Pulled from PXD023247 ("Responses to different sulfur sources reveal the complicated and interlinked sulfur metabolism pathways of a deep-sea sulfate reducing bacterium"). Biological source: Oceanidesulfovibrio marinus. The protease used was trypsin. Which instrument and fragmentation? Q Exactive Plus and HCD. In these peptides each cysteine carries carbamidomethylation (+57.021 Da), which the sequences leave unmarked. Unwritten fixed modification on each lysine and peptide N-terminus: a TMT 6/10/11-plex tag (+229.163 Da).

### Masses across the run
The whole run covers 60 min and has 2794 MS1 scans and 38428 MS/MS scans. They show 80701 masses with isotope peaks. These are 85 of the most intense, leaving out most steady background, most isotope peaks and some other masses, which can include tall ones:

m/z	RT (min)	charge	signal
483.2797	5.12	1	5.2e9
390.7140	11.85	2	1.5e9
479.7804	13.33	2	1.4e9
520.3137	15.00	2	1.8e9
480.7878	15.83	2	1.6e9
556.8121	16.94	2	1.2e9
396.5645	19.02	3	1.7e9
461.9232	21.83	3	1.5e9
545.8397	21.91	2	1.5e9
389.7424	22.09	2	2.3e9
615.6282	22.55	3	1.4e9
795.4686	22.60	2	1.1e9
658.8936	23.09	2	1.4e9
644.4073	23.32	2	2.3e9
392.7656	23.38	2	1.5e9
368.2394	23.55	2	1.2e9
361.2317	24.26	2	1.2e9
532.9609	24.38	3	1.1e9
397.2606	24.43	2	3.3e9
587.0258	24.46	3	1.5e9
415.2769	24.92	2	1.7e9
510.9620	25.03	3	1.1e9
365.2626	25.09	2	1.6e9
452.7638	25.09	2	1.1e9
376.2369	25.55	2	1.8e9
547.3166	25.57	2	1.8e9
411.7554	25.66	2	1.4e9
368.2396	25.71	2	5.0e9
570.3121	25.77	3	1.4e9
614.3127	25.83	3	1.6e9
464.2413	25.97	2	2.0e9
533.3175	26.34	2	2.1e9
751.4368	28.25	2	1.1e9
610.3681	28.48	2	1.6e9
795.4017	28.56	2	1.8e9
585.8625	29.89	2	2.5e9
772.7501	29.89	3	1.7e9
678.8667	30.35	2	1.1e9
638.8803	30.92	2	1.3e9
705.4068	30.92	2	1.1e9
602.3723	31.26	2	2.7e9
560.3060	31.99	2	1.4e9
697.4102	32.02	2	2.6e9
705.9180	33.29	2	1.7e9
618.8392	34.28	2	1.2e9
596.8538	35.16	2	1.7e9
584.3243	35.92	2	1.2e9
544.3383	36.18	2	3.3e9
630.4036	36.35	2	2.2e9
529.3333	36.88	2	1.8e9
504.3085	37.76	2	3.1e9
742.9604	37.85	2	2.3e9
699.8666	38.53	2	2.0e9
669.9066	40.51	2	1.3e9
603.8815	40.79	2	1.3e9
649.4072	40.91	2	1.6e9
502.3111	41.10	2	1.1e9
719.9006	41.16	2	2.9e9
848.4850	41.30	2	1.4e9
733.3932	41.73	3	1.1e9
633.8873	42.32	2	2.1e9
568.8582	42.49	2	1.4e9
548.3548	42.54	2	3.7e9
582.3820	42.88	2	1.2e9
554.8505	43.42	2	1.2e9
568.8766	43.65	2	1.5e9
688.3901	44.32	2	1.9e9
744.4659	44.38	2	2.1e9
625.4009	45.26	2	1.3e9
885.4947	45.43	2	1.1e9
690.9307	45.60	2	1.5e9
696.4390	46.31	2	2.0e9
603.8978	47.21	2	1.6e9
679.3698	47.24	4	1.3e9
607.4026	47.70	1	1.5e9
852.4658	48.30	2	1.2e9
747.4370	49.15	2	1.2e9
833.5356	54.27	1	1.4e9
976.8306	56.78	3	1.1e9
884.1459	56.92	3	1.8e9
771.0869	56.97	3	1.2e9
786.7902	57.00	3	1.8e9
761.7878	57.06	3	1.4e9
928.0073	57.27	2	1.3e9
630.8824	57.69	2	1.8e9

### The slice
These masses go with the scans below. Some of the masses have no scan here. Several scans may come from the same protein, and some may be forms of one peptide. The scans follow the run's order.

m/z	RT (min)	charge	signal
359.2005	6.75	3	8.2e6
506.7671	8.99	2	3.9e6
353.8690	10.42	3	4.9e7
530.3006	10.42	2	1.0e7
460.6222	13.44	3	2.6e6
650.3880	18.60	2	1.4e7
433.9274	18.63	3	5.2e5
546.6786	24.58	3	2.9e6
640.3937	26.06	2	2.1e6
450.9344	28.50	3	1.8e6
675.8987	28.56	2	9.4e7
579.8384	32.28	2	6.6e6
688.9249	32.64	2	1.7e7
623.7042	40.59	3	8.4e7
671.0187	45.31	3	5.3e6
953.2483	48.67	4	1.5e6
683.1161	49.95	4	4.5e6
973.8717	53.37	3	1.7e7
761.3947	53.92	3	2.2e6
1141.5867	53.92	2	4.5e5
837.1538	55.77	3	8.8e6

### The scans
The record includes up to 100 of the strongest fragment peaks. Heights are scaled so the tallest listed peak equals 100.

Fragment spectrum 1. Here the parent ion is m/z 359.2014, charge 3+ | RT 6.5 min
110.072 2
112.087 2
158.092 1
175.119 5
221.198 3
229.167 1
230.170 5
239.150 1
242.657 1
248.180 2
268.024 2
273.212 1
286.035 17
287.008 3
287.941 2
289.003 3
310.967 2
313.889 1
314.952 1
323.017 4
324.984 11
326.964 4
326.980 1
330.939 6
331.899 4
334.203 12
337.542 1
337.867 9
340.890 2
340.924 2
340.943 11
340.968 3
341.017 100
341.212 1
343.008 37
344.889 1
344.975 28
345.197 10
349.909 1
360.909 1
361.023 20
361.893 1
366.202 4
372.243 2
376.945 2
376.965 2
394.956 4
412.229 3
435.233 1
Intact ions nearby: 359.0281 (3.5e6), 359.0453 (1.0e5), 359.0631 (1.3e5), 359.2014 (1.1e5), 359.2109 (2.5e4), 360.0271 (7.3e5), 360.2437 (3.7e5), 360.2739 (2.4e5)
Peptide call: DVRPM(+15.99)GR, 80%
From: DNA gyrase subunit A (gyrA, A0ABX6NHL1), if the peptide is right
Interpreted peaks:
* 112.087 = R-NH3 immonium
* 158.092 = y1-NH3
* 175.119 = y1
* 230.170 = cleaved tag
* 334.203 = y6-CH4SO 2+
* 337.867 = parent-CH4SO 3+
* 345.197 = b1
* 366.202 = y6 2+
* 412.229 = y4-CH4SO

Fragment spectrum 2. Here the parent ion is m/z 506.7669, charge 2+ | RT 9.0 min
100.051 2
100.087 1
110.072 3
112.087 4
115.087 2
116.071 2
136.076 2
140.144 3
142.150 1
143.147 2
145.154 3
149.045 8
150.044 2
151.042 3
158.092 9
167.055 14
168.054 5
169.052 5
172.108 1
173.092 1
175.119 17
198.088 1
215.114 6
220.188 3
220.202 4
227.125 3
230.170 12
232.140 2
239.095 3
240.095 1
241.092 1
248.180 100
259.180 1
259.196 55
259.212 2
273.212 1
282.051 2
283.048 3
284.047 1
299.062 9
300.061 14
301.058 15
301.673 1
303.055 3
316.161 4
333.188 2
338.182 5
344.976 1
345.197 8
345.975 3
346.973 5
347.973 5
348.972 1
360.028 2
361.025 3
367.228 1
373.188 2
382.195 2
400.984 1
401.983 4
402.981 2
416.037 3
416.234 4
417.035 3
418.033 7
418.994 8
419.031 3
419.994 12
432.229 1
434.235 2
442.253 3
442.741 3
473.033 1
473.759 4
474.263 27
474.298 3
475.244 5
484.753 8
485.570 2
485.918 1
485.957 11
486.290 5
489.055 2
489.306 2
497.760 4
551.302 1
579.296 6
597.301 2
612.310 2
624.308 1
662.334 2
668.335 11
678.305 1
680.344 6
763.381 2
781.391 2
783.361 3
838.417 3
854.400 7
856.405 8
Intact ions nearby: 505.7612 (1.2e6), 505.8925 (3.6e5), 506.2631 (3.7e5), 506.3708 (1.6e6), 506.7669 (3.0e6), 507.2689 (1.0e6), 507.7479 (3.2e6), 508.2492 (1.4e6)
Peptide call: DAYTTGR, 99%
From: DNA gyrase subunit A (gyrA, A0ABX6NHL1)
Interpreted peaks:
* 112.087 = R-NH3 immonium
* 136.076 = Y immonium
* 158.092 = y1-NH3
* 175.119 = y1
* 215.114 = y2-NH3
* 230.170 = cleaved tag
* 232.140 = y2
* 316.161 = y3-NH3
* 333.188 = y3
* 345.197 = b1
* 416.234 = b2
* 434.235 = y4
* 497.760 = parent-H2O 2+
* 551.302 = a3
* 579.296 = b3
* 597.301 = y5
* 662.334 = b4-H2O
* 668.335 = y6
* 680.344 = b4
* 763.381 = b5-H2O
* 781.391 = b5
* 838.417 = b6

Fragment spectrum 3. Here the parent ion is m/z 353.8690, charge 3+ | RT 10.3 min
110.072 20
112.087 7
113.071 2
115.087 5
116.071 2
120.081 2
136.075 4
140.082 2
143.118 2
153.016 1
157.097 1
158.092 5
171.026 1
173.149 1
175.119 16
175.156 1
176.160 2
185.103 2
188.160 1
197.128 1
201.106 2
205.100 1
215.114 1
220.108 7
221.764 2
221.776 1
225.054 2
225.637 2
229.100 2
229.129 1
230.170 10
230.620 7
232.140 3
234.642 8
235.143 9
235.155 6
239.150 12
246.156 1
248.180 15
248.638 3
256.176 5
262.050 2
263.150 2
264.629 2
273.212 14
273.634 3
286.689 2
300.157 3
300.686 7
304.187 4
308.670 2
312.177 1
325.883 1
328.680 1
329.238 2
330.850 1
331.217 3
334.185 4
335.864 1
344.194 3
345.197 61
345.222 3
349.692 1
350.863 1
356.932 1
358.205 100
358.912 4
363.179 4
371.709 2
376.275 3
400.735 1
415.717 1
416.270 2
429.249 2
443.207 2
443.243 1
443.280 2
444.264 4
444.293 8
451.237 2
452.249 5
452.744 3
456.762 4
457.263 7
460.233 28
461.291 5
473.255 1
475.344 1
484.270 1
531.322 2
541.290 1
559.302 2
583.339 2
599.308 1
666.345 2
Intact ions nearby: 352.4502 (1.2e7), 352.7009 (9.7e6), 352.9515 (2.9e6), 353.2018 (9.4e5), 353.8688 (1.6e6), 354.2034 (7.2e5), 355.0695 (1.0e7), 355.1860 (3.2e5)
Peptide call: DVRPMGR, 99%
From: DNA gyrase subunit A (gyrA, A0ABX6NHL1)
Interpreted peaks:
* 112.087 = R-NH3 immonium
* 158.092 = y1-NH3
* 175.119 = y1
* 201.106 = int PM-CO
* 215.114 = y2-NH3
* 229.100 = int PM
* 230.170 = cleaved tag
* 230.620 = y4 2+
* 232.140 = y2
* 256.176 = int VR
* 300.157 = y5-NH3 2+
* 300.686 = b3 2+
* 308.670 = y5 2+
* 345.197 = b1
* 349.692 = y6-NH3 2+
* 358.205 = y6 2+
* 363.179 = y3
* 416.270 = a2
* 443.207 = y4-NH3
* 443.243 = b6 2+
* 444.264 = b2
* 460.233 = y4
* 484.270 = int VRPM
* 583.339 = b3-NH3
* 599.308 = y5-NH3

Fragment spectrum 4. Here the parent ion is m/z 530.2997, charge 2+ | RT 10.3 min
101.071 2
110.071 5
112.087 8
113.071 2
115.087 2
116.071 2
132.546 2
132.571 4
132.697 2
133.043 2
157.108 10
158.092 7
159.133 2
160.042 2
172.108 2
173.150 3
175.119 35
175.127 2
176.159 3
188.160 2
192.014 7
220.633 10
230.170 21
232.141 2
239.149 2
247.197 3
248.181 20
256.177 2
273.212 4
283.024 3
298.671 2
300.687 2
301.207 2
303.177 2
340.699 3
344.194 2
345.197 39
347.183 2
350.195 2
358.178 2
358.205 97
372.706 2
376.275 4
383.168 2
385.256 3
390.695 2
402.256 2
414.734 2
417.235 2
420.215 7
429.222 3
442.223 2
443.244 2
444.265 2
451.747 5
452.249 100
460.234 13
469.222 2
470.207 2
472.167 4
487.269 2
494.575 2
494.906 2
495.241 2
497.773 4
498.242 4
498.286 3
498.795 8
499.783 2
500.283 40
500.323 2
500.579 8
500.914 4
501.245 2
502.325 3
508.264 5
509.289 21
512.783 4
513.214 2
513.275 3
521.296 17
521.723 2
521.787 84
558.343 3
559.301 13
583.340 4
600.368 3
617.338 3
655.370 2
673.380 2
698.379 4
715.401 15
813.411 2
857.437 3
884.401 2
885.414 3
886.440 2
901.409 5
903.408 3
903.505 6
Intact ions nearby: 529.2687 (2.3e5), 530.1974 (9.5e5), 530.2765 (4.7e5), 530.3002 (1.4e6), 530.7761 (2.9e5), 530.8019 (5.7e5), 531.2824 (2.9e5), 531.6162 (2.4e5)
The same neutral mass as scan 3, in a different charge state and at about the same time. Shared peaks include scan 3's b1, b2, b6 2+, y1, y2, y4 and y6 2+.
Peptide call: DVRPMGR, 80%
From: DNA gyrase subunit A (gyrA, A0ABX6NHL1), if the peptide is right
Interpreted peaks:
* 112.087 = R-NH3 immonium
* 157.108 = y1-H2O
* 158.092 = y1-NH3
* 175.119 = y1
* 230.170 = cleaved tag
* 232.141 = y2
* 256.177 = int VR
* 340.699 = b4-NH3 2+
* 345.197 = b1
* 358.205 = y6 2+
* 414.734 = b5 2+
* 442.223 = y4-H2O
* 443.244 = b6 2+
* 444.265 = b2
* 460.234 = y4
* 521.296 = parent-H2O 2+
* 521.787 = parent-NH3 2+
* 583.340 = b3-NH3
* 600.368 = b3
* 698.379 = y6-NH3
* 715.401 = y6

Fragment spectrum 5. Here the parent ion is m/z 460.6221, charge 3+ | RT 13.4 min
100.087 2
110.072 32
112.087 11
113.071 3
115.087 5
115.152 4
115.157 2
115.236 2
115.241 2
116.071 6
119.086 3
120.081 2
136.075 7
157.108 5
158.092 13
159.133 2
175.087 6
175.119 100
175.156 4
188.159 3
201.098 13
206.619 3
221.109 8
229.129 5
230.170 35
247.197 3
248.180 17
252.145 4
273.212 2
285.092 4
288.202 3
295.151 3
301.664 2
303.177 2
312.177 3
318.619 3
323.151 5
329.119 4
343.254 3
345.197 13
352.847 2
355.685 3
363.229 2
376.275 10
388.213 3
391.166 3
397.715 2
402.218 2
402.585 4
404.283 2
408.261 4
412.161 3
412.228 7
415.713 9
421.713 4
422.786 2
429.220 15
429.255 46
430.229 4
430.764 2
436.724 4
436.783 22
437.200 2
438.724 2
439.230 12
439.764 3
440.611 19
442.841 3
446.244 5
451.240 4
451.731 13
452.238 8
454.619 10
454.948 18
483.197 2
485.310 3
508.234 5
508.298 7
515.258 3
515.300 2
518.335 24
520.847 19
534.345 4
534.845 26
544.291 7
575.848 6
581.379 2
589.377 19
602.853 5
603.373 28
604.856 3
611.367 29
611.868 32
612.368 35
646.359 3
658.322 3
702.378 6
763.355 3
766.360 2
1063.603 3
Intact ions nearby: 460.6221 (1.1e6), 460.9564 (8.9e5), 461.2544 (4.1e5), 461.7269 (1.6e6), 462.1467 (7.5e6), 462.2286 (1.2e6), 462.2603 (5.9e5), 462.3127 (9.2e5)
Peptide call: DGLKPVHR, 99%
From: DNA gyrase subunit A (gyrA, A0ABX6NHL1)
Interpreted peaks:
* 110.072 = H immonium
* 112.087 = R-NH3 immonium
* 157.108 = y1-H2O
* 158.092 = y1-NH3
* 175.119 = y1
* 230.170 = cleaved tag
* 295.151 = y2-NH3
* 312.177 = y2
* 345.197 = b1
* 402.218 = b2
* 436.783 = b4 2+
* 454.619 = parent-H2O 3+
* 454.948 = parent-NH3 3+
* 485.310 = b5 2+
* 508.298 = y4
* 515.300 = b3
* 518.335 = y7 2+
* 534.845 = b6 2+
* 603.373 = b7 2+

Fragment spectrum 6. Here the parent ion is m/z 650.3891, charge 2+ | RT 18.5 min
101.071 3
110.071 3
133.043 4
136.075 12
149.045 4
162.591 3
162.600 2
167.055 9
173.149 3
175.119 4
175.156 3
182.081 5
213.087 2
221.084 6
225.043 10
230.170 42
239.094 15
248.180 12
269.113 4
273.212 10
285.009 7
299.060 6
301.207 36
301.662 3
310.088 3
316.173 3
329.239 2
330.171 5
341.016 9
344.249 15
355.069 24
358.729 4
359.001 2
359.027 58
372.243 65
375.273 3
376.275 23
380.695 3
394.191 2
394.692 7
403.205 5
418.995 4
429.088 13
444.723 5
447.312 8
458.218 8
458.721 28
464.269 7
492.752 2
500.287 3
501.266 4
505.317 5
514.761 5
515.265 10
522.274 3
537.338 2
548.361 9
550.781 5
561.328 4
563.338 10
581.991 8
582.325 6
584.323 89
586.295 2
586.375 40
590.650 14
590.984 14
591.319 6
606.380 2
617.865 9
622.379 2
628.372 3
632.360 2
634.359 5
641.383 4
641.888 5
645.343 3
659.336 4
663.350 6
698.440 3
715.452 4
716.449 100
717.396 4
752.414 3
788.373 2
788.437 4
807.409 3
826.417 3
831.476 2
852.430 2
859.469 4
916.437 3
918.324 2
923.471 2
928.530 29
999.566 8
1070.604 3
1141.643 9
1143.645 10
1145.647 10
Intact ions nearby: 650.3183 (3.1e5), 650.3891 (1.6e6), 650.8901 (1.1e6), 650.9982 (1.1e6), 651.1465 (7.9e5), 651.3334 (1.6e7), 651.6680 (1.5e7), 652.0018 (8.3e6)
Peptide call: AAPDPATAK, 99%
From: DNA gyrase subunit A (gyrA, A0ABX6NHL1)
Interpreted peaks:
* 213.087 = int PD
* 230.170 = cleaved tag
* 273.212 = a1
* 301.207 = b1
* 344.249 = a2
* 358.729 = y5 2+
* 372.243 = b2
* 376.275 = y1
* 447.312 = y2
* 500.287 = y8 2+
* 548.361 = y3
* 584.323 = b4
* 641.383 = parent-H2O 2+
* 641.888 = parent-H2O 2+ iso1
* 698.440 = y5-H2O
* 716.449 = y5
* 752.414 = b6
* 831.476 = y6
* 928.530 = y7
* 999.566 = y8
Probably mixed in: EYHEQLAAM(+15.99)EEK [z=3] - y2 505.317, b2 522.274, y3 634.359, b3 659.336, b4 788.373, y5 852.430, b5 916.437, y6 923.471

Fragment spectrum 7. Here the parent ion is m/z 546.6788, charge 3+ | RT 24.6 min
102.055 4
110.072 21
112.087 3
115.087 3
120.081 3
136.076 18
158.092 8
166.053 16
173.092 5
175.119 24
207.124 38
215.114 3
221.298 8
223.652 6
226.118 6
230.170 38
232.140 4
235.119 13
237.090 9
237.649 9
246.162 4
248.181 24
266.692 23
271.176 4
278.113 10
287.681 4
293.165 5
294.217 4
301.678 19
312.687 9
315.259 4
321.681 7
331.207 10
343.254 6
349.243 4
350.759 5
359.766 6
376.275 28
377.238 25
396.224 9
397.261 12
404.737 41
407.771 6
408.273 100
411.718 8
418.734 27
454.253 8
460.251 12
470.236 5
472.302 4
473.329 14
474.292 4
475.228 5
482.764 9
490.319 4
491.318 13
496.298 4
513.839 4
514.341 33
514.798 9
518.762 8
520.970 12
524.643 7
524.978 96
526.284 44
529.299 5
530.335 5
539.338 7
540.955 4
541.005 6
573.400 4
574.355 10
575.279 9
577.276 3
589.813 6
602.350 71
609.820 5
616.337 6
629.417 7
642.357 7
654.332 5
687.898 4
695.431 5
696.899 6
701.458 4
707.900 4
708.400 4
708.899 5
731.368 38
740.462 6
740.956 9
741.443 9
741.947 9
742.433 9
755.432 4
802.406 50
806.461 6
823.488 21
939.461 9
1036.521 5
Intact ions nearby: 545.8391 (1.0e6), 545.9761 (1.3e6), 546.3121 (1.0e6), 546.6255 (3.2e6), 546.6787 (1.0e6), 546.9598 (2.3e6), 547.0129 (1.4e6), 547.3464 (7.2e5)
Peptide call: KLN(+0.98)QGVYK, 98%
From: Type I-E CRISPR-associated protein Cse1/CasA (casA, A0ABX6NCD6)
Interpreted peaks:
* 136.076 = Y immonium
* 230.170 = cleaved tag
* 294.217 = b1 2+
* 350.759 = b2 2+
* 376.275 = y1
* 408.273 = b3 2+
* 472.302 = b4 2+
* 539.338 = y2
* 541.005 = parent-NH3 3+
* 695.431 = y4
* 806.461 = y5-NH3
* 823.488 = y5

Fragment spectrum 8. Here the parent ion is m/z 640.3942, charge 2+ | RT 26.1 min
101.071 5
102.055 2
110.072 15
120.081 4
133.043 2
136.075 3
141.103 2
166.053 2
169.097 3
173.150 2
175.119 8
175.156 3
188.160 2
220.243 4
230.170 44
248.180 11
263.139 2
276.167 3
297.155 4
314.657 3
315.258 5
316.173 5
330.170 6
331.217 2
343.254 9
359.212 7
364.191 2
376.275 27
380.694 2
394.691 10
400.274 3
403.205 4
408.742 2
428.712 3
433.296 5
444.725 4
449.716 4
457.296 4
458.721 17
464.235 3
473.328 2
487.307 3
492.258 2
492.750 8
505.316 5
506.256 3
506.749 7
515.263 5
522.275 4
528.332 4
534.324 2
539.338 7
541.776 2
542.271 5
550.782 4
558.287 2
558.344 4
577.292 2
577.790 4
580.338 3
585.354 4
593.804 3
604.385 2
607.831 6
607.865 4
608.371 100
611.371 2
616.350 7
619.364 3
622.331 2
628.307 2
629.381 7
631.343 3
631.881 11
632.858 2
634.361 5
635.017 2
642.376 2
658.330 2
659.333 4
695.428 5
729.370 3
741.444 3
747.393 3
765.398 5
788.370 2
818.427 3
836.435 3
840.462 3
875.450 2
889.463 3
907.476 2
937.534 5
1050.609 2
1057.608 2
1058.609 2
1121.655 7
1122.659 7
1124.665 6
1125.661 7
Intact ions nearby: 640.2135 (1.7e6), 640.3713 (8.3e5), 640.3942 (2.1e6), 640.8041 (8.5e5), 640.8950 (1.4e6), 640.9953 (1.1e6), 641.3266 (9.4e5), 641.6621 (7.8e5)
Against scan 7, the neutral mass is about 358.24 Da lighter. Recurring here: that scan's y1, y2 and y4.
Peptide call: LNQGVYK, 90%
From: Type I-E CRISPR-associated protein Cse1/CasA (casA, A0ABX6NCD6)
Interpreted peaks:
* 101.071 = Q immonium
* 136.075 = Y immonium
* 230.170 = cleaved tag
* 315.258 = a1
* 343.254 = b1
* 376.275 = y1
* 457.296 = b2
* 539.338 = y2
* 585.354 = b3
* 631.881 = parent-NH3 2+
* 642.376 = b4
* 695.428 = y4
* 741.444 = b5
* 937.534 = y6

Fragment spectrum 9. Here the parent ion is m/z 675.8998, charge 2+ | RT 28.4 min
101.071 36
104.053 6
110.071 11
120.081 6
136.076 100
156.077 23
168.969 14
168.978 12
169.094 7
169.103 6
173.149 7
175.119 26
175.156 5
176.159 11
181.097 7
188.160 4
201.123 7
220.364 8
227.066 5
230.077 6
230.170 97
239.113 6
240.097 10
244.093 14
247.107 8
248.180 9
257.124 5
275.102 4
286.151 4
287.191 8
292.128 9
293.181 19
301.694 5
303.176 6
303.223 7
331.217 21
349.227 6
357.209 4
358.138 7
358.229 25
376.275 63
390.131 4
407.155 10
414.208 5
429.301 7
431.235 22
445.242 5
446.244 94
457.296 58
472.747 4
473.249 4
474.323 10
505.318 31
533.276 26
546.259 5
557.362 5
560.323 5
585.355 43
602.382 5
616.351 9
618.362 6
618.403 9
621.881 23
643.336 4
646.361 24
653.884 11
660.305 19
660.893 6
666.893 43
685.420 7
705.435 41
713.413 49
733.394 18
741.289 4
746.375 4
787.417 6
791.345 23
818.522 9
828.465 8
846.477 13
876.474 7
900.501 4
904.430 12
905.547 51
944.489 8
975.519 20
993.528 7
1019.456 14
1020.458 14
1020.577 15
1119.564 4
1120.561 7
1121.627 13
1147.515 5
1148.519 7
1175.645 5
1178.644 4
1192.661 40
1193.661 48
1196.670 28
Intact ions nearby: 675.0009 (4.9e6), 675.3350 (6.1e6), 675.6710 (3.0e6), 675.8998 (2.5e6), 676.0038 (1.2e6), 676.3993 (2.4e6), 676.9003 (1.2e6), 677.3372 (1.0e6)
Peptide call: TDSISIEK, 99%
From: DNA gyrase subunit A (gyrA, A0ABX6NHL1)
Interpreted peaks:
* 230.170 = cleaved tag
* 303.223 = a1
* 331.217 = b1
* 376.275 = y1
* 446.244 = b2
* 505.318 = y2
* 533.276 = b3
* 618.362 = a4
* 618.403 = y3
* 646.361 = b4
* 666.893 = parent-H2O 2+
* 705.435 = y4
* 733.394 = b5
* 818.522 = y5
* 828.465 = b6-H2O
* 846.477 = b6
* 905.547 = y6
* 975.519 = b7
* 1020.577 = y7

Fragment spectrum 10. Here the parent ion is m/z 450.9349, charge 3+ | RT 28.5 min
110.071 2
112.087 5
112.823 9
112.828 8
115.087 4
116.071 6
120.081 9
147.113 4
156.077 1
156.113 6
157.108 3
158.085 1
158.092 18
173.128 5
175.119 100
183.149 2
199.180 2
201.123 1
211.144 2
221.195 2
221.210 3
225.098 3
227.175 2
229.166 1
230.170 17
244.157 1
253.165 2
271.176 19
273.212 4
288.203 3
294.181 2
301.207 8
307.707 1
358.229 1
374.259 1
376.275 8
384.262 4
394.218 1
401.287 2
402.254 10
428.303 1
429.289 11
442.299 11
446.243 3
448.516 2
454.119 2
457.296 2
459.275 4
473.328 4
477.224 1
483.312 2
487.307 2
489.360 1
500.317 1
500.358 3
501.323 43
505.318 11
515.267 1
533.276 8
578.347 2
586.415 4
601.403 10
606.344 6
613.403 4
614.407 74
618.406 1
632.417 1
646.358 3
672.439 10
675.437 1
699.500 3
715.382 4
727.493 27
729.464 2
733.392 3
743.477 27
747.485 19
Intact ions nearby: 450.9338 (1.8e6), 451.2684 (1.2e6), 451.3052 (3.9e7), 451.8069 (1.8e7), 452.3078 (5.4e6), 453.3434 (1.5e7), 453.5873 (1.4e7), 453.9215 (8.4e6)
Same neutral mass as scan 9, in a different charge state and at about the same time. Recurring here: scan 9's b2, b3, b4, b5, y1, y2 and y3.
Peptide call: TDSISIEK, 90%
From: DNA gyrase subunit A (gyrA, A0ABX6NHL1)
Interpreted peaks:
* 230.170 = cleaved tag
* 244.157 = y2-H2O 2+
* 253.165 = y2 2+
* 376.275 = y1
* 446.243 = b2
* 487.307 = y2-H2O
* 505.318 = y2
* 515.267 = b3-H2O
* 533.276 = b3
* 618.406 = y3
* 646.358 = b4
* 715.382 = b5-H2O
* 733.392 = b5

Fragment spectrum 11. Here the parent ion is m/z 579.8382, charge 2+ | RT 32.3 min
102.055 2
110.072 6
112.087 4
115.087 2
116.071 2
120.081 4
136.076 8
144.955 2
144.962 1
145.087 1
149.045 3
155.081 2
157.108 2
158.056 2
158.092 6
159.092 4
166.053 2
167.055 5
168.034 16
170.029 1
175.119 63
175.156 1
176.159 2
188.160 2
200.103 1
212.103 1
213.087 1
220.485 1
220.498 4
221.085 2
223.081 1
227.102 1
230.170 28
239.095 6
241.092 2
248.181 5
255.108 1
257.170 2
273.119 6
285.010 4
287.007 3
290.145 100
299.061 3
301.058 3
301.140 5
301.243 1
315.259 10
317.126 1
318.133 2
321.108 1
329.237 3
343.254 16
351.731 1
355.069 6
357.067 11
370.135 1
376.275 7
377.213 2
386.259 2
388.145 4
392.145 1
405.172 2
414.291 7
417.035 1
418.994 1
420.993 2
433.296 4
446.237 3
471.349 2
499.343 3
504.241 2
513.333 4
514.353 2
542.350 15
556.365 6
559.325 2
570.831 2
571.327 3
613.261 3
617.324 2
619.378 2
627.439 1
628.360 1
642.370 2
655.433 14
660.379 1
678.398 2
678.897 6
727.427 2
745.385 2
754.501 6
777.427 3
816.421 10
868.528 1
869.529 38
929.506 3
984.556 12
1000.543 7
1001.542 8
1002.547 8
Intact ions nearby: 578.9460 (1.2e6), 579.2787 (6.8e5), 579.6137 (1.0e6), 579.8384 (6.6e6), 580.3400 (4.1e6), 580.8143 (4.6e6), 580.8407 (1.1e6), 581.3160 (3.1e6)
Peptide call: IAQLVN(+0.98)DR, 99%
From: DNA gyrase subunit A (gyrA, A0ABX6NHL1)
Interpreted peaks:
* 112.087 = R-NH3 immonium
* 157.108 = y1-H2O
* 158.092 = y1-NH3
* 175.119 = y1
* 200.103 = int AQ
* 230.170 = cleaved tag
* 273.119 = y2-NH3
* 290.145 = y2
* 315.259 = a1
* 343.254 = b1
* 388.145 = y3-NH3
* 405.172 = y3
* 414.291 = b2
* 504.241 = y4
* 514.353 = a3
* 542.350 = b3
* 570.831 = parent-H2O 2+
* 571.327 = parent-NH3 2+
* 617.324 = y5
* 627.439 = a4
* 655.433 = b4
* 745.385 = y6
* 754.501 = b5
* 816.421 = y7
* 869.529 = b6
* 984.556 = b7

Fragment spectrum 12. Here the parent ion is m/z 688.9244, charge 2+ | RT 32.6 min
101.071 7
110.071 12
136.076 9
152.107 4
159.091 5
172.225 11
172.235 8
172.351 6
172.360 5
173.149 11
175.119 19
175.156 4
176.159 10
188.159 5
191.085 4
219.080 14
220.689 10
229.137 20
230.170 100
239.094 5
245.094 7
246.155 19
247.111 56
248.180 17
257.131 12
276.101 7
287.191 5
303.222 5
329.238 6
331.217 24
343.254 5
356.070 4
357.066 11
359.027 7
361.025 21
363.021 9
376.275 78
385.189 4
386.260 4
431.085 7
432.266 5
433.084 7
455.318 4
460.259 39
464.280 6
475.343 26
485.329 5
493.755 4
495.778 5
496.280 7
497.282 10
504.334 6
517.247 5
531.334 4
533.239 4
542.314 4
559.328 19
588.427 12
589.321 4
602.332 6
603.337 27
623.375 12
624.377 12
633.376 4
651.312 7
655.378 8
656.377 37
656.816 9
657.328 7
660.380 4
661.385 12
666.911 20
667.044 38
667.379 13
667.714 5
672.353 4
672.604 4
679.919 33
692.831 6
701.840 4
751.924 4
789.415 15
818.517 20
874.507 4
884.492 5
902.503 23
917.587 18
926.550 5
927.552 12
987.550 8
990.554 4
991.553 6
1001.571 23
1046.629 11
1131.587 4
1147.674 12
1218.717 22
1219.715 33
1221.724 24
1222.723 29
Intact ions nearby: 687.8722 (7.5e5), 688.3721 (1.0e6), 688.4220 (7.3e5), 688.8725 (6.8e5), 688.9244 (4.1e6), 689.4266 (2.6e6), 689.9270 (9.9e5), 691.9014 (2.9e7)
Peptide call: TEVETLVK, 99%
From: Type I-E CRISPR-associated protein Cse1/CasA (casA, A0ABX6NCD6)
Interpreted peaks:
* 230.170 = cleaved tag
* 303.222 = a1
* 331.217 = b1
* 376.275 = y1
* 432.266 = a2
* 460.259 = b2
* 475.343 = y2
* 531.334 = a3
* 559.328 = b3
* 588.427 = y3
* 679.919 = parent-H2O 2+
* 789.415 = b5
* 818.517 = y5
* 874.507 = a6
* 884.492 = b6-H2O
* 902.503 = b6
* 917.587 = y6
* 1001.571 = b7
* 1046.629 = y7

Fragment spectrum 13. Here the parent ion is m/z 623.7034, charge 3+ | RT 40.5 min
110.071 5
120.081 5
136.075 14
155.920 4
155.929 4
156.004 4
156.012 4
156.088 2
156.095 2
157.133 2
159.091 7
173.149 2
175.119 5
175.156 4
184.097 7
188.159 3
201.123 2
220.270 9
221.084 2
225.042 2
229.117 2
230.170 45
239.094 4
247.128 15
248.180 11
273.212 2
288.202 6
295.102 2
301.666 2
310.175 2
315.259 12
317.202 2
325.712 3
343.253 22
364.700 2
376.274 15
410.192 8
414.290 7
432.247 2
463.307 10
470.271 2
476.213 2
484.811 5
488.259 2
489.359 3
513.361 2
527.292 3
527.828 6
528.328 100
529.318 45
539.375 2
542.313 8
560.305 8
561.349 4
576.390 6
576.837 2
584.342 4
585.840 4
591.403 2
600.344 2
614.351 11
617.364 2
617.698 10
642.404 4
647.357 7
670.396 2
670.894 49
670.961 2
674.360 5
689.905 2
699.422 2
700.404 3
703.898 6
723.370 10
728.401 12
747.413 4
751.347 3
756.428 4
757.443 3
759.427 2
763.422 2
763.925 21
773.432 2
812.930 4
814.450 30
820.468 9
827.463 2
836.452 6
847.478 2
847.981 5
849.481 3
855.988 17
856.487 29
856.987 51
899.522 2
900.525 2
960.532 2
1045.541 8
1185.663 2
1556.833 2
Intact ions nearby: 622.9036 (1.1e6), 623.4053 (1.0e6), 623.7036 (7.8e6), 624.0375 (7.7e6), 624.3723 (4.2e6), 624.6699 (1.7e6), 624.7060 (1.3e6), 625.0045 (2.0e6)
Peptide call: unknown

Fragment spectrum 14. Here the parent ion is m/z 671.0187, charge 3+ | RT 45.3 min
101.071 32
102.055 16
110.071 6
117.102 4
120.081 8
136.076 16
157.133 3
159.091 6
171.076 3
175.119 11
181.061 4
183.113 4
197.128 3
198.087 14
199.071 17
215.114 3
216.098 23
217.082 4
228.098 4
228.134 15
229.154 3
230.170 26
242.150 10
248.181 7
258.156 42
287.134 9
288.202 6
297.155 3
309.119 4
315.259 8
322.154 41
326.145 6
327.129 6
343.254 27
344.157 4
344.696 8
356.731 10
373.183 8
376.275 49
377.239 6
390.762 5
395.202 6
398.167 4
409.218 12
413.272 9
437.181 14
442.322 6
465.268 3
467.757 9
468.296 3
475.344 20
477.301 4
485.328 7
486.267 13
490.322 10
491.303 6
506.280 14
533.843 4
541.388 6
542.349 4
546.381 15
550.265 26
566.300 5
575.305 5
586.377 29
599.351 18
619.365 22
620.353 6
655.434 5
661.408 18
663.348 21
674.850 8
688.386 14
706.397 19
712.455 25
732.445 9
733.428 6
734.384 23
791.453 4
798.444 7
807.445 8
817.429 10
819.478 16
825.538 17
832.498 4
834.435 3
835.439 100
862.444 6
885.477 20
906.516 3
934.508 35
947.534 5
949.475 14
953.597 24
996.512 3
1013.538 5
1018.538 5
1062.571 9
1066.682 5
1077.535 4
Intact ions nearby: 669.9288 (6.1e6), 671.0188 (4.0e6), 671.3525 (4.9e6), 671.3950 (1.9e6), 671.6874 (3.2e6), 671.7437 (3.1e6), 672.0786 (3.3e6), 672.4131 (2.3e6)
Peptide call: FELSEVQSQAILDM(+15.99)R, 99%
From: DNA gyrase subunit A (gyrA, A0ABX6NHL1)
Interpreted peaks:
* 101.071 = Q immonium
* 102.055 = E immonium
* 120.081 = F immonium
* 175.119 = y1
* 230.170 = cleaved tag
* 258.156 = y2-CH4SO
* 287.134 = int SQA
* 322.154 = y2
* 326.145 = int QSQ-H2O
* 344.157 = int QSQ
* 373.183 = y3-CH4SO
* 377.239 = b1
* 437.181 = y3
* 486.267 = y4-CH4SO
* 506.280 = b2
* 550.265 = y4
* 599.351 = y5-CH4SO
* 619.365 = b3
* 663.348 = y5
* 688.386 = b4-H2O
* 706.397 = b4
* 734.384 = y6
* 798.444 = y7-CH4SO
* 807.445 = a5
* 817.429 = b5-H2O
* 835.439 = b5
* 862.444 = y7
* 885.477 = y8-CH4SO
* 906.516 = a6
* 934.508 = b6
* 949.475 = y8
* 1013.538 = y9-CH4SO
* 1062.571 = b7
* 1077.535 = y9
Probably mixed in: IVVNGLQIQSADAVK [z=3] - y1 376.275, b2 442.322, y2 475.344, b3 541.388, y3 546.381, b4 655.434, y4 661.408, b5 712.455, y5 732.445, y6 819.478, b6 825.538, y7 947.534, b7 953.597, b8 1066.682

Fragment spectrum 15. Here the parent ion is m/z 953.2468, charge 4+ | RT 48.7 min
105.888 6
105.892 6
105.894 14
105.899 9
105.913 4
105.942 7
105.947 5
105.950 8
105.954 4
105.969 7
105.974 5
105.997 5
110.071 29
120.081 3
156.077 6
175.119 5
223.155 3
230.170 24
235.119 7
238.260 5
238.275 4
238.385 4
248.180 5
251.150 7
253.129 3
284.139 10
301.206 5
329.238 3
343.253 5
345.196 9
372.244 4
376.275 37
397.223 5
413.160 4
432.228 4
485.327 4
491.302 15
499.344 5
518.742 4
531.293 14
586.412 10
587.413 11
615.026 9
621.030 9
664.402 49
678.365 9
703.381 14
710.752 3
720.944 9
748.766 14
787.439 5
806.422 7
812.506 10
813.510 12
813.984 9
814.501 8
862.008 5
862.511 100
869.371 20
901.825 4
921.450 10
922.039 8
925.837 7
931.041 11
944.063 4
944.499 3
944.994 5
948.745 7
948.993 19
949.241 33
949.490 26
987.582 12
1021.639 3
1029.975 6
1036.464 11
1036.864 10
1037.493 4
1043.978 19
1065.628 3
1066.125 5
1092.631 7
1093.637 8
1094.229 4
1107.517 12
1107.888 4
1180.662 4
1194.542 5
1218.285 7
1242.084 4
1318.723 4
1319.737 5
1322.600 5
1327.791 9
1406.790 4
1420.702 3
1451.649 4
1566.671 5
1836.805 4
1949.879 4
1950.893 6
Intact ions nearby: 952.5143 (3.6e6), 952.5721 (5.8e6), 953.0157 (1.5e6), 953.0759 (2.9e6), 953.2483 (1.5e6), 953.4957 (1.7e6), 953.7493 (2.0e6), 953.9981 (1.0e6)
Peptide call: DSVFQDDASQEDNGVLHPWLPGLKPDDK, 99%
From: HAMP domain-containing protein (E8L03_06465, A0ABX6NE57)
Interpreted peaks:
* 110.071 = H immonium
* 120.081 = F immonium
* 223.155 = int LH-CO
* 230.170 = cleaved tag
* 235.119 = int HP
* 251.150 = int LH
* 284.139 = int PW
* 345.196 = b1
* 376.275 = y1
* 397.223 = int PWL
* 432.228 = b2
* 491.302 = y2
* 531.293 = b3
* 621.030 = y12 3+
* 664.402 = y8 2+
* 678.365 = b4
* 703.381 = y4
* 710.752 = y15 3+
* 720.944 = y9 2+
* 748.766 = y16 3+
* 806.422 = b5
* 813.984 = y10 2+
* 862.511 = y11 2+
* 901.825 = y20 3+
* 921.450 = b6
* 922.039 = y12-H2O 2+
* 931.041 = y12 2+
* 948.745 = parent-H2O 4+
* 948.993 = parent-NH3 4+
* 949.241 = parent-NH3 4+ iso1
* 949.490 = parent-NH3 4+ iso2
* 987.582 = y13 2+
* 1043.978 = b17 2+
* 1065.628 = y15 2+
* 1066.125 = y15 2+ iso1
* 1107.517 = b8
* 1194.542 = b9
* 1242.084 = b20 2+
* 1322.600 = b10
* 1327.791 = y8
* 1451.649 = b11
* 1566.671 = b12
* 1836.805 = b15
* 1949.879 = b16
* 1950.893 = b16 iso1

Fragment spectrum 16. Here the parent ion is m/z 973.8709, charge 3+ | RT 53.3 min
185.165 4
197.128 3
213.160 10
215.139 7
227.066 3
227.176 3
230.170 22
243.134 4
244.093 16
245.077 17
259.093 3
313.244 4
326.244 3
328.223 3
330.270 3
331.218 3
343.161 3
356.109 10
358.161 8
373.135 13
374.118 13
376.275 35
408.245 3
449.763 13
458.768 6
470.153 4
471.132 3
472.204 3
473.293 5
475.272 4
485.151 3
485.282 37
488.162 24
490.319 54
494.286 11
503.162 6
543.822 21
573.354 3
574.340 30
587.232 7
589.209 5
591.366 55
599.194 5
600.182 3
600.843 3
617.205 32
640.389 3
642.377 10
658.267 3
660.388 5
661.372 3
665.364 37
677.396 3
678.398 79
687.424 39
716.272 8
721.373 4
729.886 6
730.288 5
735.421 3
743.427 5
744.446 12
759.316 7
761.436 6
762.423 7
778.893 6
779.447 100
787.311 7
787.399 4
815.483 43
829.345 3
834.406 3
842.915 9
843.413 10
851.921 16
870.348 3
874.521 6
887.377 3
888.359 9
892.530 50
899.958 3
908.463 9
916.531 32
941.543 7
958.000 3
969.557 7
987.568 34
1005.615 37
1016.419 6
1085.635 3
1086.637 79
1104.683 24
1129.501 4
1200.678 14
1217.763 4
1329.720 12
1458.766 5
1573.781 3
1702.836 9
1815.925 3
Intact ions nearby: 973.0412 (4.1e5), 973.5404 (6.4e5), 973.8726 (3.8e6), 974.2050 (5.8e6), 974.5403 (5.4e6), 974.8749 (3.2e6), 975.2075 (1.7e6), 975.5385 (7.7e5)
Peptide call: TGSVLGATAVNEEDEIVLLTSTNK, 99%
From: DNA gyrase subunit A (gyrA, A0ABX6NHL1)
Interpreted peaks:
* 185.165 = int VL-CO
* 197.128 = int LT-H2O
* 213.160 = int VL
* 215.139 = int LT
* 227.066 = int ED-H2O
* 227.176 = int LL
* 230.170 = cleaved tag
* 243.134 = int EI
* 244.093 = int NE
* 245.077 = int ED
* 259.093 = int EE
* 326.244 = int IVL
* 328.223 = int LLT
* 331.218 = b1
* 343.161 = int VNE
* 356.109 = int EED-H2O
* 358.161 = int DEI
* 373.135 = int NEE
* 374.118 = int EED
* 376.275 = y1
* 472.204 = int VNEE
* 473.293 = y2-NH3
* 475.272 = b3
* 488.162 = int NEED
* 490.319 = y2
* 503.162 = int EEDE
* 573.354 = y3-H2O
* 574.340 = b4
* 591.366 = y3
* 660.388 = y4-H2O
* 661.372 = y4-NH3
* 678.398 = y4
* 687.424 = b5
* 744.446 = b6
* 761.436 = y5-H2O
* 762.423 = y5-NH3
* 779.447 = y5
* 815.483 = b7
* 874.521 = y6-H2O
* 892.530 = y6
* 916.531 = b8
* 969.557 = b9-H2O
* 987.568 = b9
* 1005.615 = y7
* 1086.637 = b10
* 1104.683 = y8
* 1200.678 = b11
* 1217.763 = y9
* 1329.720 = b12
* 1458.766 = b13
* 1573.781 = b14
* 1702.836 = b15
* 1815.925 = b16

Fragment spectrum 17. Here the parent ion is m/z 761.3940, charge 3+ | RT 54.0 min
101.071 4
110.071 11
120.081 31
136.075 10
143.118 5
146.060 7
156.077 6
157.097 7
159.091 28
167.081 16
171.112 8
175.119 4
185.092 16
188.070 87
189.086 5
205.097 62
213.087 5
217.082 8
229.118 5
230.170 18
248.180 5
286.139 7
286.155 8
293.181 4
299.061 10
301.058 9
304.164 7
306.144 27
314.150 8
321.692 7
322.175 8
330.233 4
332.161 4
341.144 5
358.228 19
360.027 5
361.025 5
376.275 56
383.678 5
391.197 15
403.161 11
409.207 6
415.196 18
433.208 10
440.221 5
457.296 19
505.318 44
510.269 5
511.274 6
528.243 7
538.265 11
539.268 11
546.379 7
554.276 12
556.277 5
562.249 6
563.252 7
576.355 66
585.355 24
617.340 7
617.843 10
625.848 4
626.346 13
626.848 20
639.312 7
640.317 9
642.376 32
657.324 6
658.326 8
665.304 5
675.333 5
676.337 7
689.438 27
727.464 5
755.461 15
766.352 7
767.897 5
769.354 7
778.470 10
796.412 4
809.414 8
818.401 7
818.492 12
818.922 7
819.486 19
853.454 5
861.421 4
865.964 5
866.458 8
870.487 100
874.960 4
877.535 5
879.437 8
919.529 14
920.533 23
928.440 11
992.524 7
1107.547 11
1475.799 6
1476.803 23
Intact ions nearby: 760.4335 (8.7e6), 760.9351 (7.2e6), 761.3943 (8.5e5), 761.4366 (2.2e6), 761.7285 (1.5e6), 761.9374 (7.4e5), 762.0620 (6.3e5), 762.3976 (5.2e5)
Peptide call: QVQGIDPPFADHTLIDTW, 99%
From: Uncharacterized protein (DQK91_06495, A0A6P1ZLJ5)
Interpreted peaks:
* 101.071 = Q immonium
* 110.071 = H immonium
* 120.081 = F immonium
* 159.091 = W immonium
* 205.097 = y1
* 230.170 = cleaved tag
* 286.139 = int GID
* 306.144 = y2
* 330.233 = a1
* 358.228 = b1
* 403.161 = y3-H2O
* 457.296 = b2
* 528.243 = int PPFAD
* 585.355 = b3
* 642.376 = b4
* 665.304 = int PPFADH
* 727.464 = a5
* 755.461 = b5
* 767.897 = b12 2+
* 809.414 = b13-H2O 2+
* 853.454 = b6-NH3
* 865.964 = b14-H2O 2+
* 866.458 = b14-H2O 2+ iso1
* 870.487 = b6
* 874.960 = b14 2+

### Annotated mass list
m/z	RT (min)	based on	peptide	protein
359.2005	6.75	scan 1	DVRPM(+15.99)GR (uncertain)	gyrA, if the peptide is right
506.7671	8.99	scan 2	DAYTTGR	gyrA
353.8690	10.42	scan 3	DVRPMGR	gyrA
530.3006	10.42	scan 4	DVRPMGR (uncertain)	gyrA, if the peptide is right
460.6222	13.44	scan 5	DGLKPVHR	gyrA
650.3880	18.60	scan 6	AAPDPATAK	gyrA
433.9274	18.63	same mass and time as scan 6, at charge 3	AAPDPATAK	gyrA
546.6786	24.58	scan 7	KLN(+0.98)QGVYK	casA
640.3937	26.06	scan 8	LNQGVYK	casA
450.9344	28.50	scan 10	TDSISIEK	gyrA
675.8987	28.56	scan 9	TDSISIEK	gyrA
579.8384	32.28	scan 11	IAQLVN(+0.98)DR	gyrA
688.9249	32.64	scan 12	TEVETLVK	casA
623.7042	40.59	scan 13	unknown	-
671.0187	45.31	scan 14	FELSEVQSQAILDM(+15.99)R	gyrA
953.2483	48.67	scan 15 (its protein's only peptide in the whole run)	DSVFQDDASQEDNGVLHPWLPGLKPDDK	HAMP domain-containing protein (A0ABX6NE57) (rests on one peptide)
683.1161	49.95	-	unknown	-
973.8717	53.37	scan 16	TGSVLGATAVNEEDEIVLLTSTNK	gyrA
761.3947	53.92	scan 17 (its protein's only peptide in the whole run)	QVQGIDPPFADHTLIDTW	Uncharacterized protein (A0A6P1ZLJ5) (rests on one peptide)
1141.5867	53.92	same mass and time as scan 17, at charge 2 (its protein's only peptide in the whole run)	QVQGIDPPFADHTLIDTW	Uncharacterized protein (A0A6P1ZLJ5) (rests on one peptide)
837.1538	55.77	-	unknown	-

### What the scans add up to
- Scans 2, 3, 5, 6, 9, 10, 11, 14 and 16: 8 peptides of DNA gyrase subunit A (gyrA, A0ABX6NHL1). These scans cover residues 2-9, 33-40, 225-231, 270-277, 392-400, 407-421, 670-676 and 742-765 of its 806 residues. Scans 1 and 4 may belong here too.
- Scans 7, 8 and 12: 3 peptides of Type I-E CRISPR-associated protein Cse1/CasA (casA, A0ABX6NCD6). These scans cover residues 387-394 and 505-512 of its 525 residues.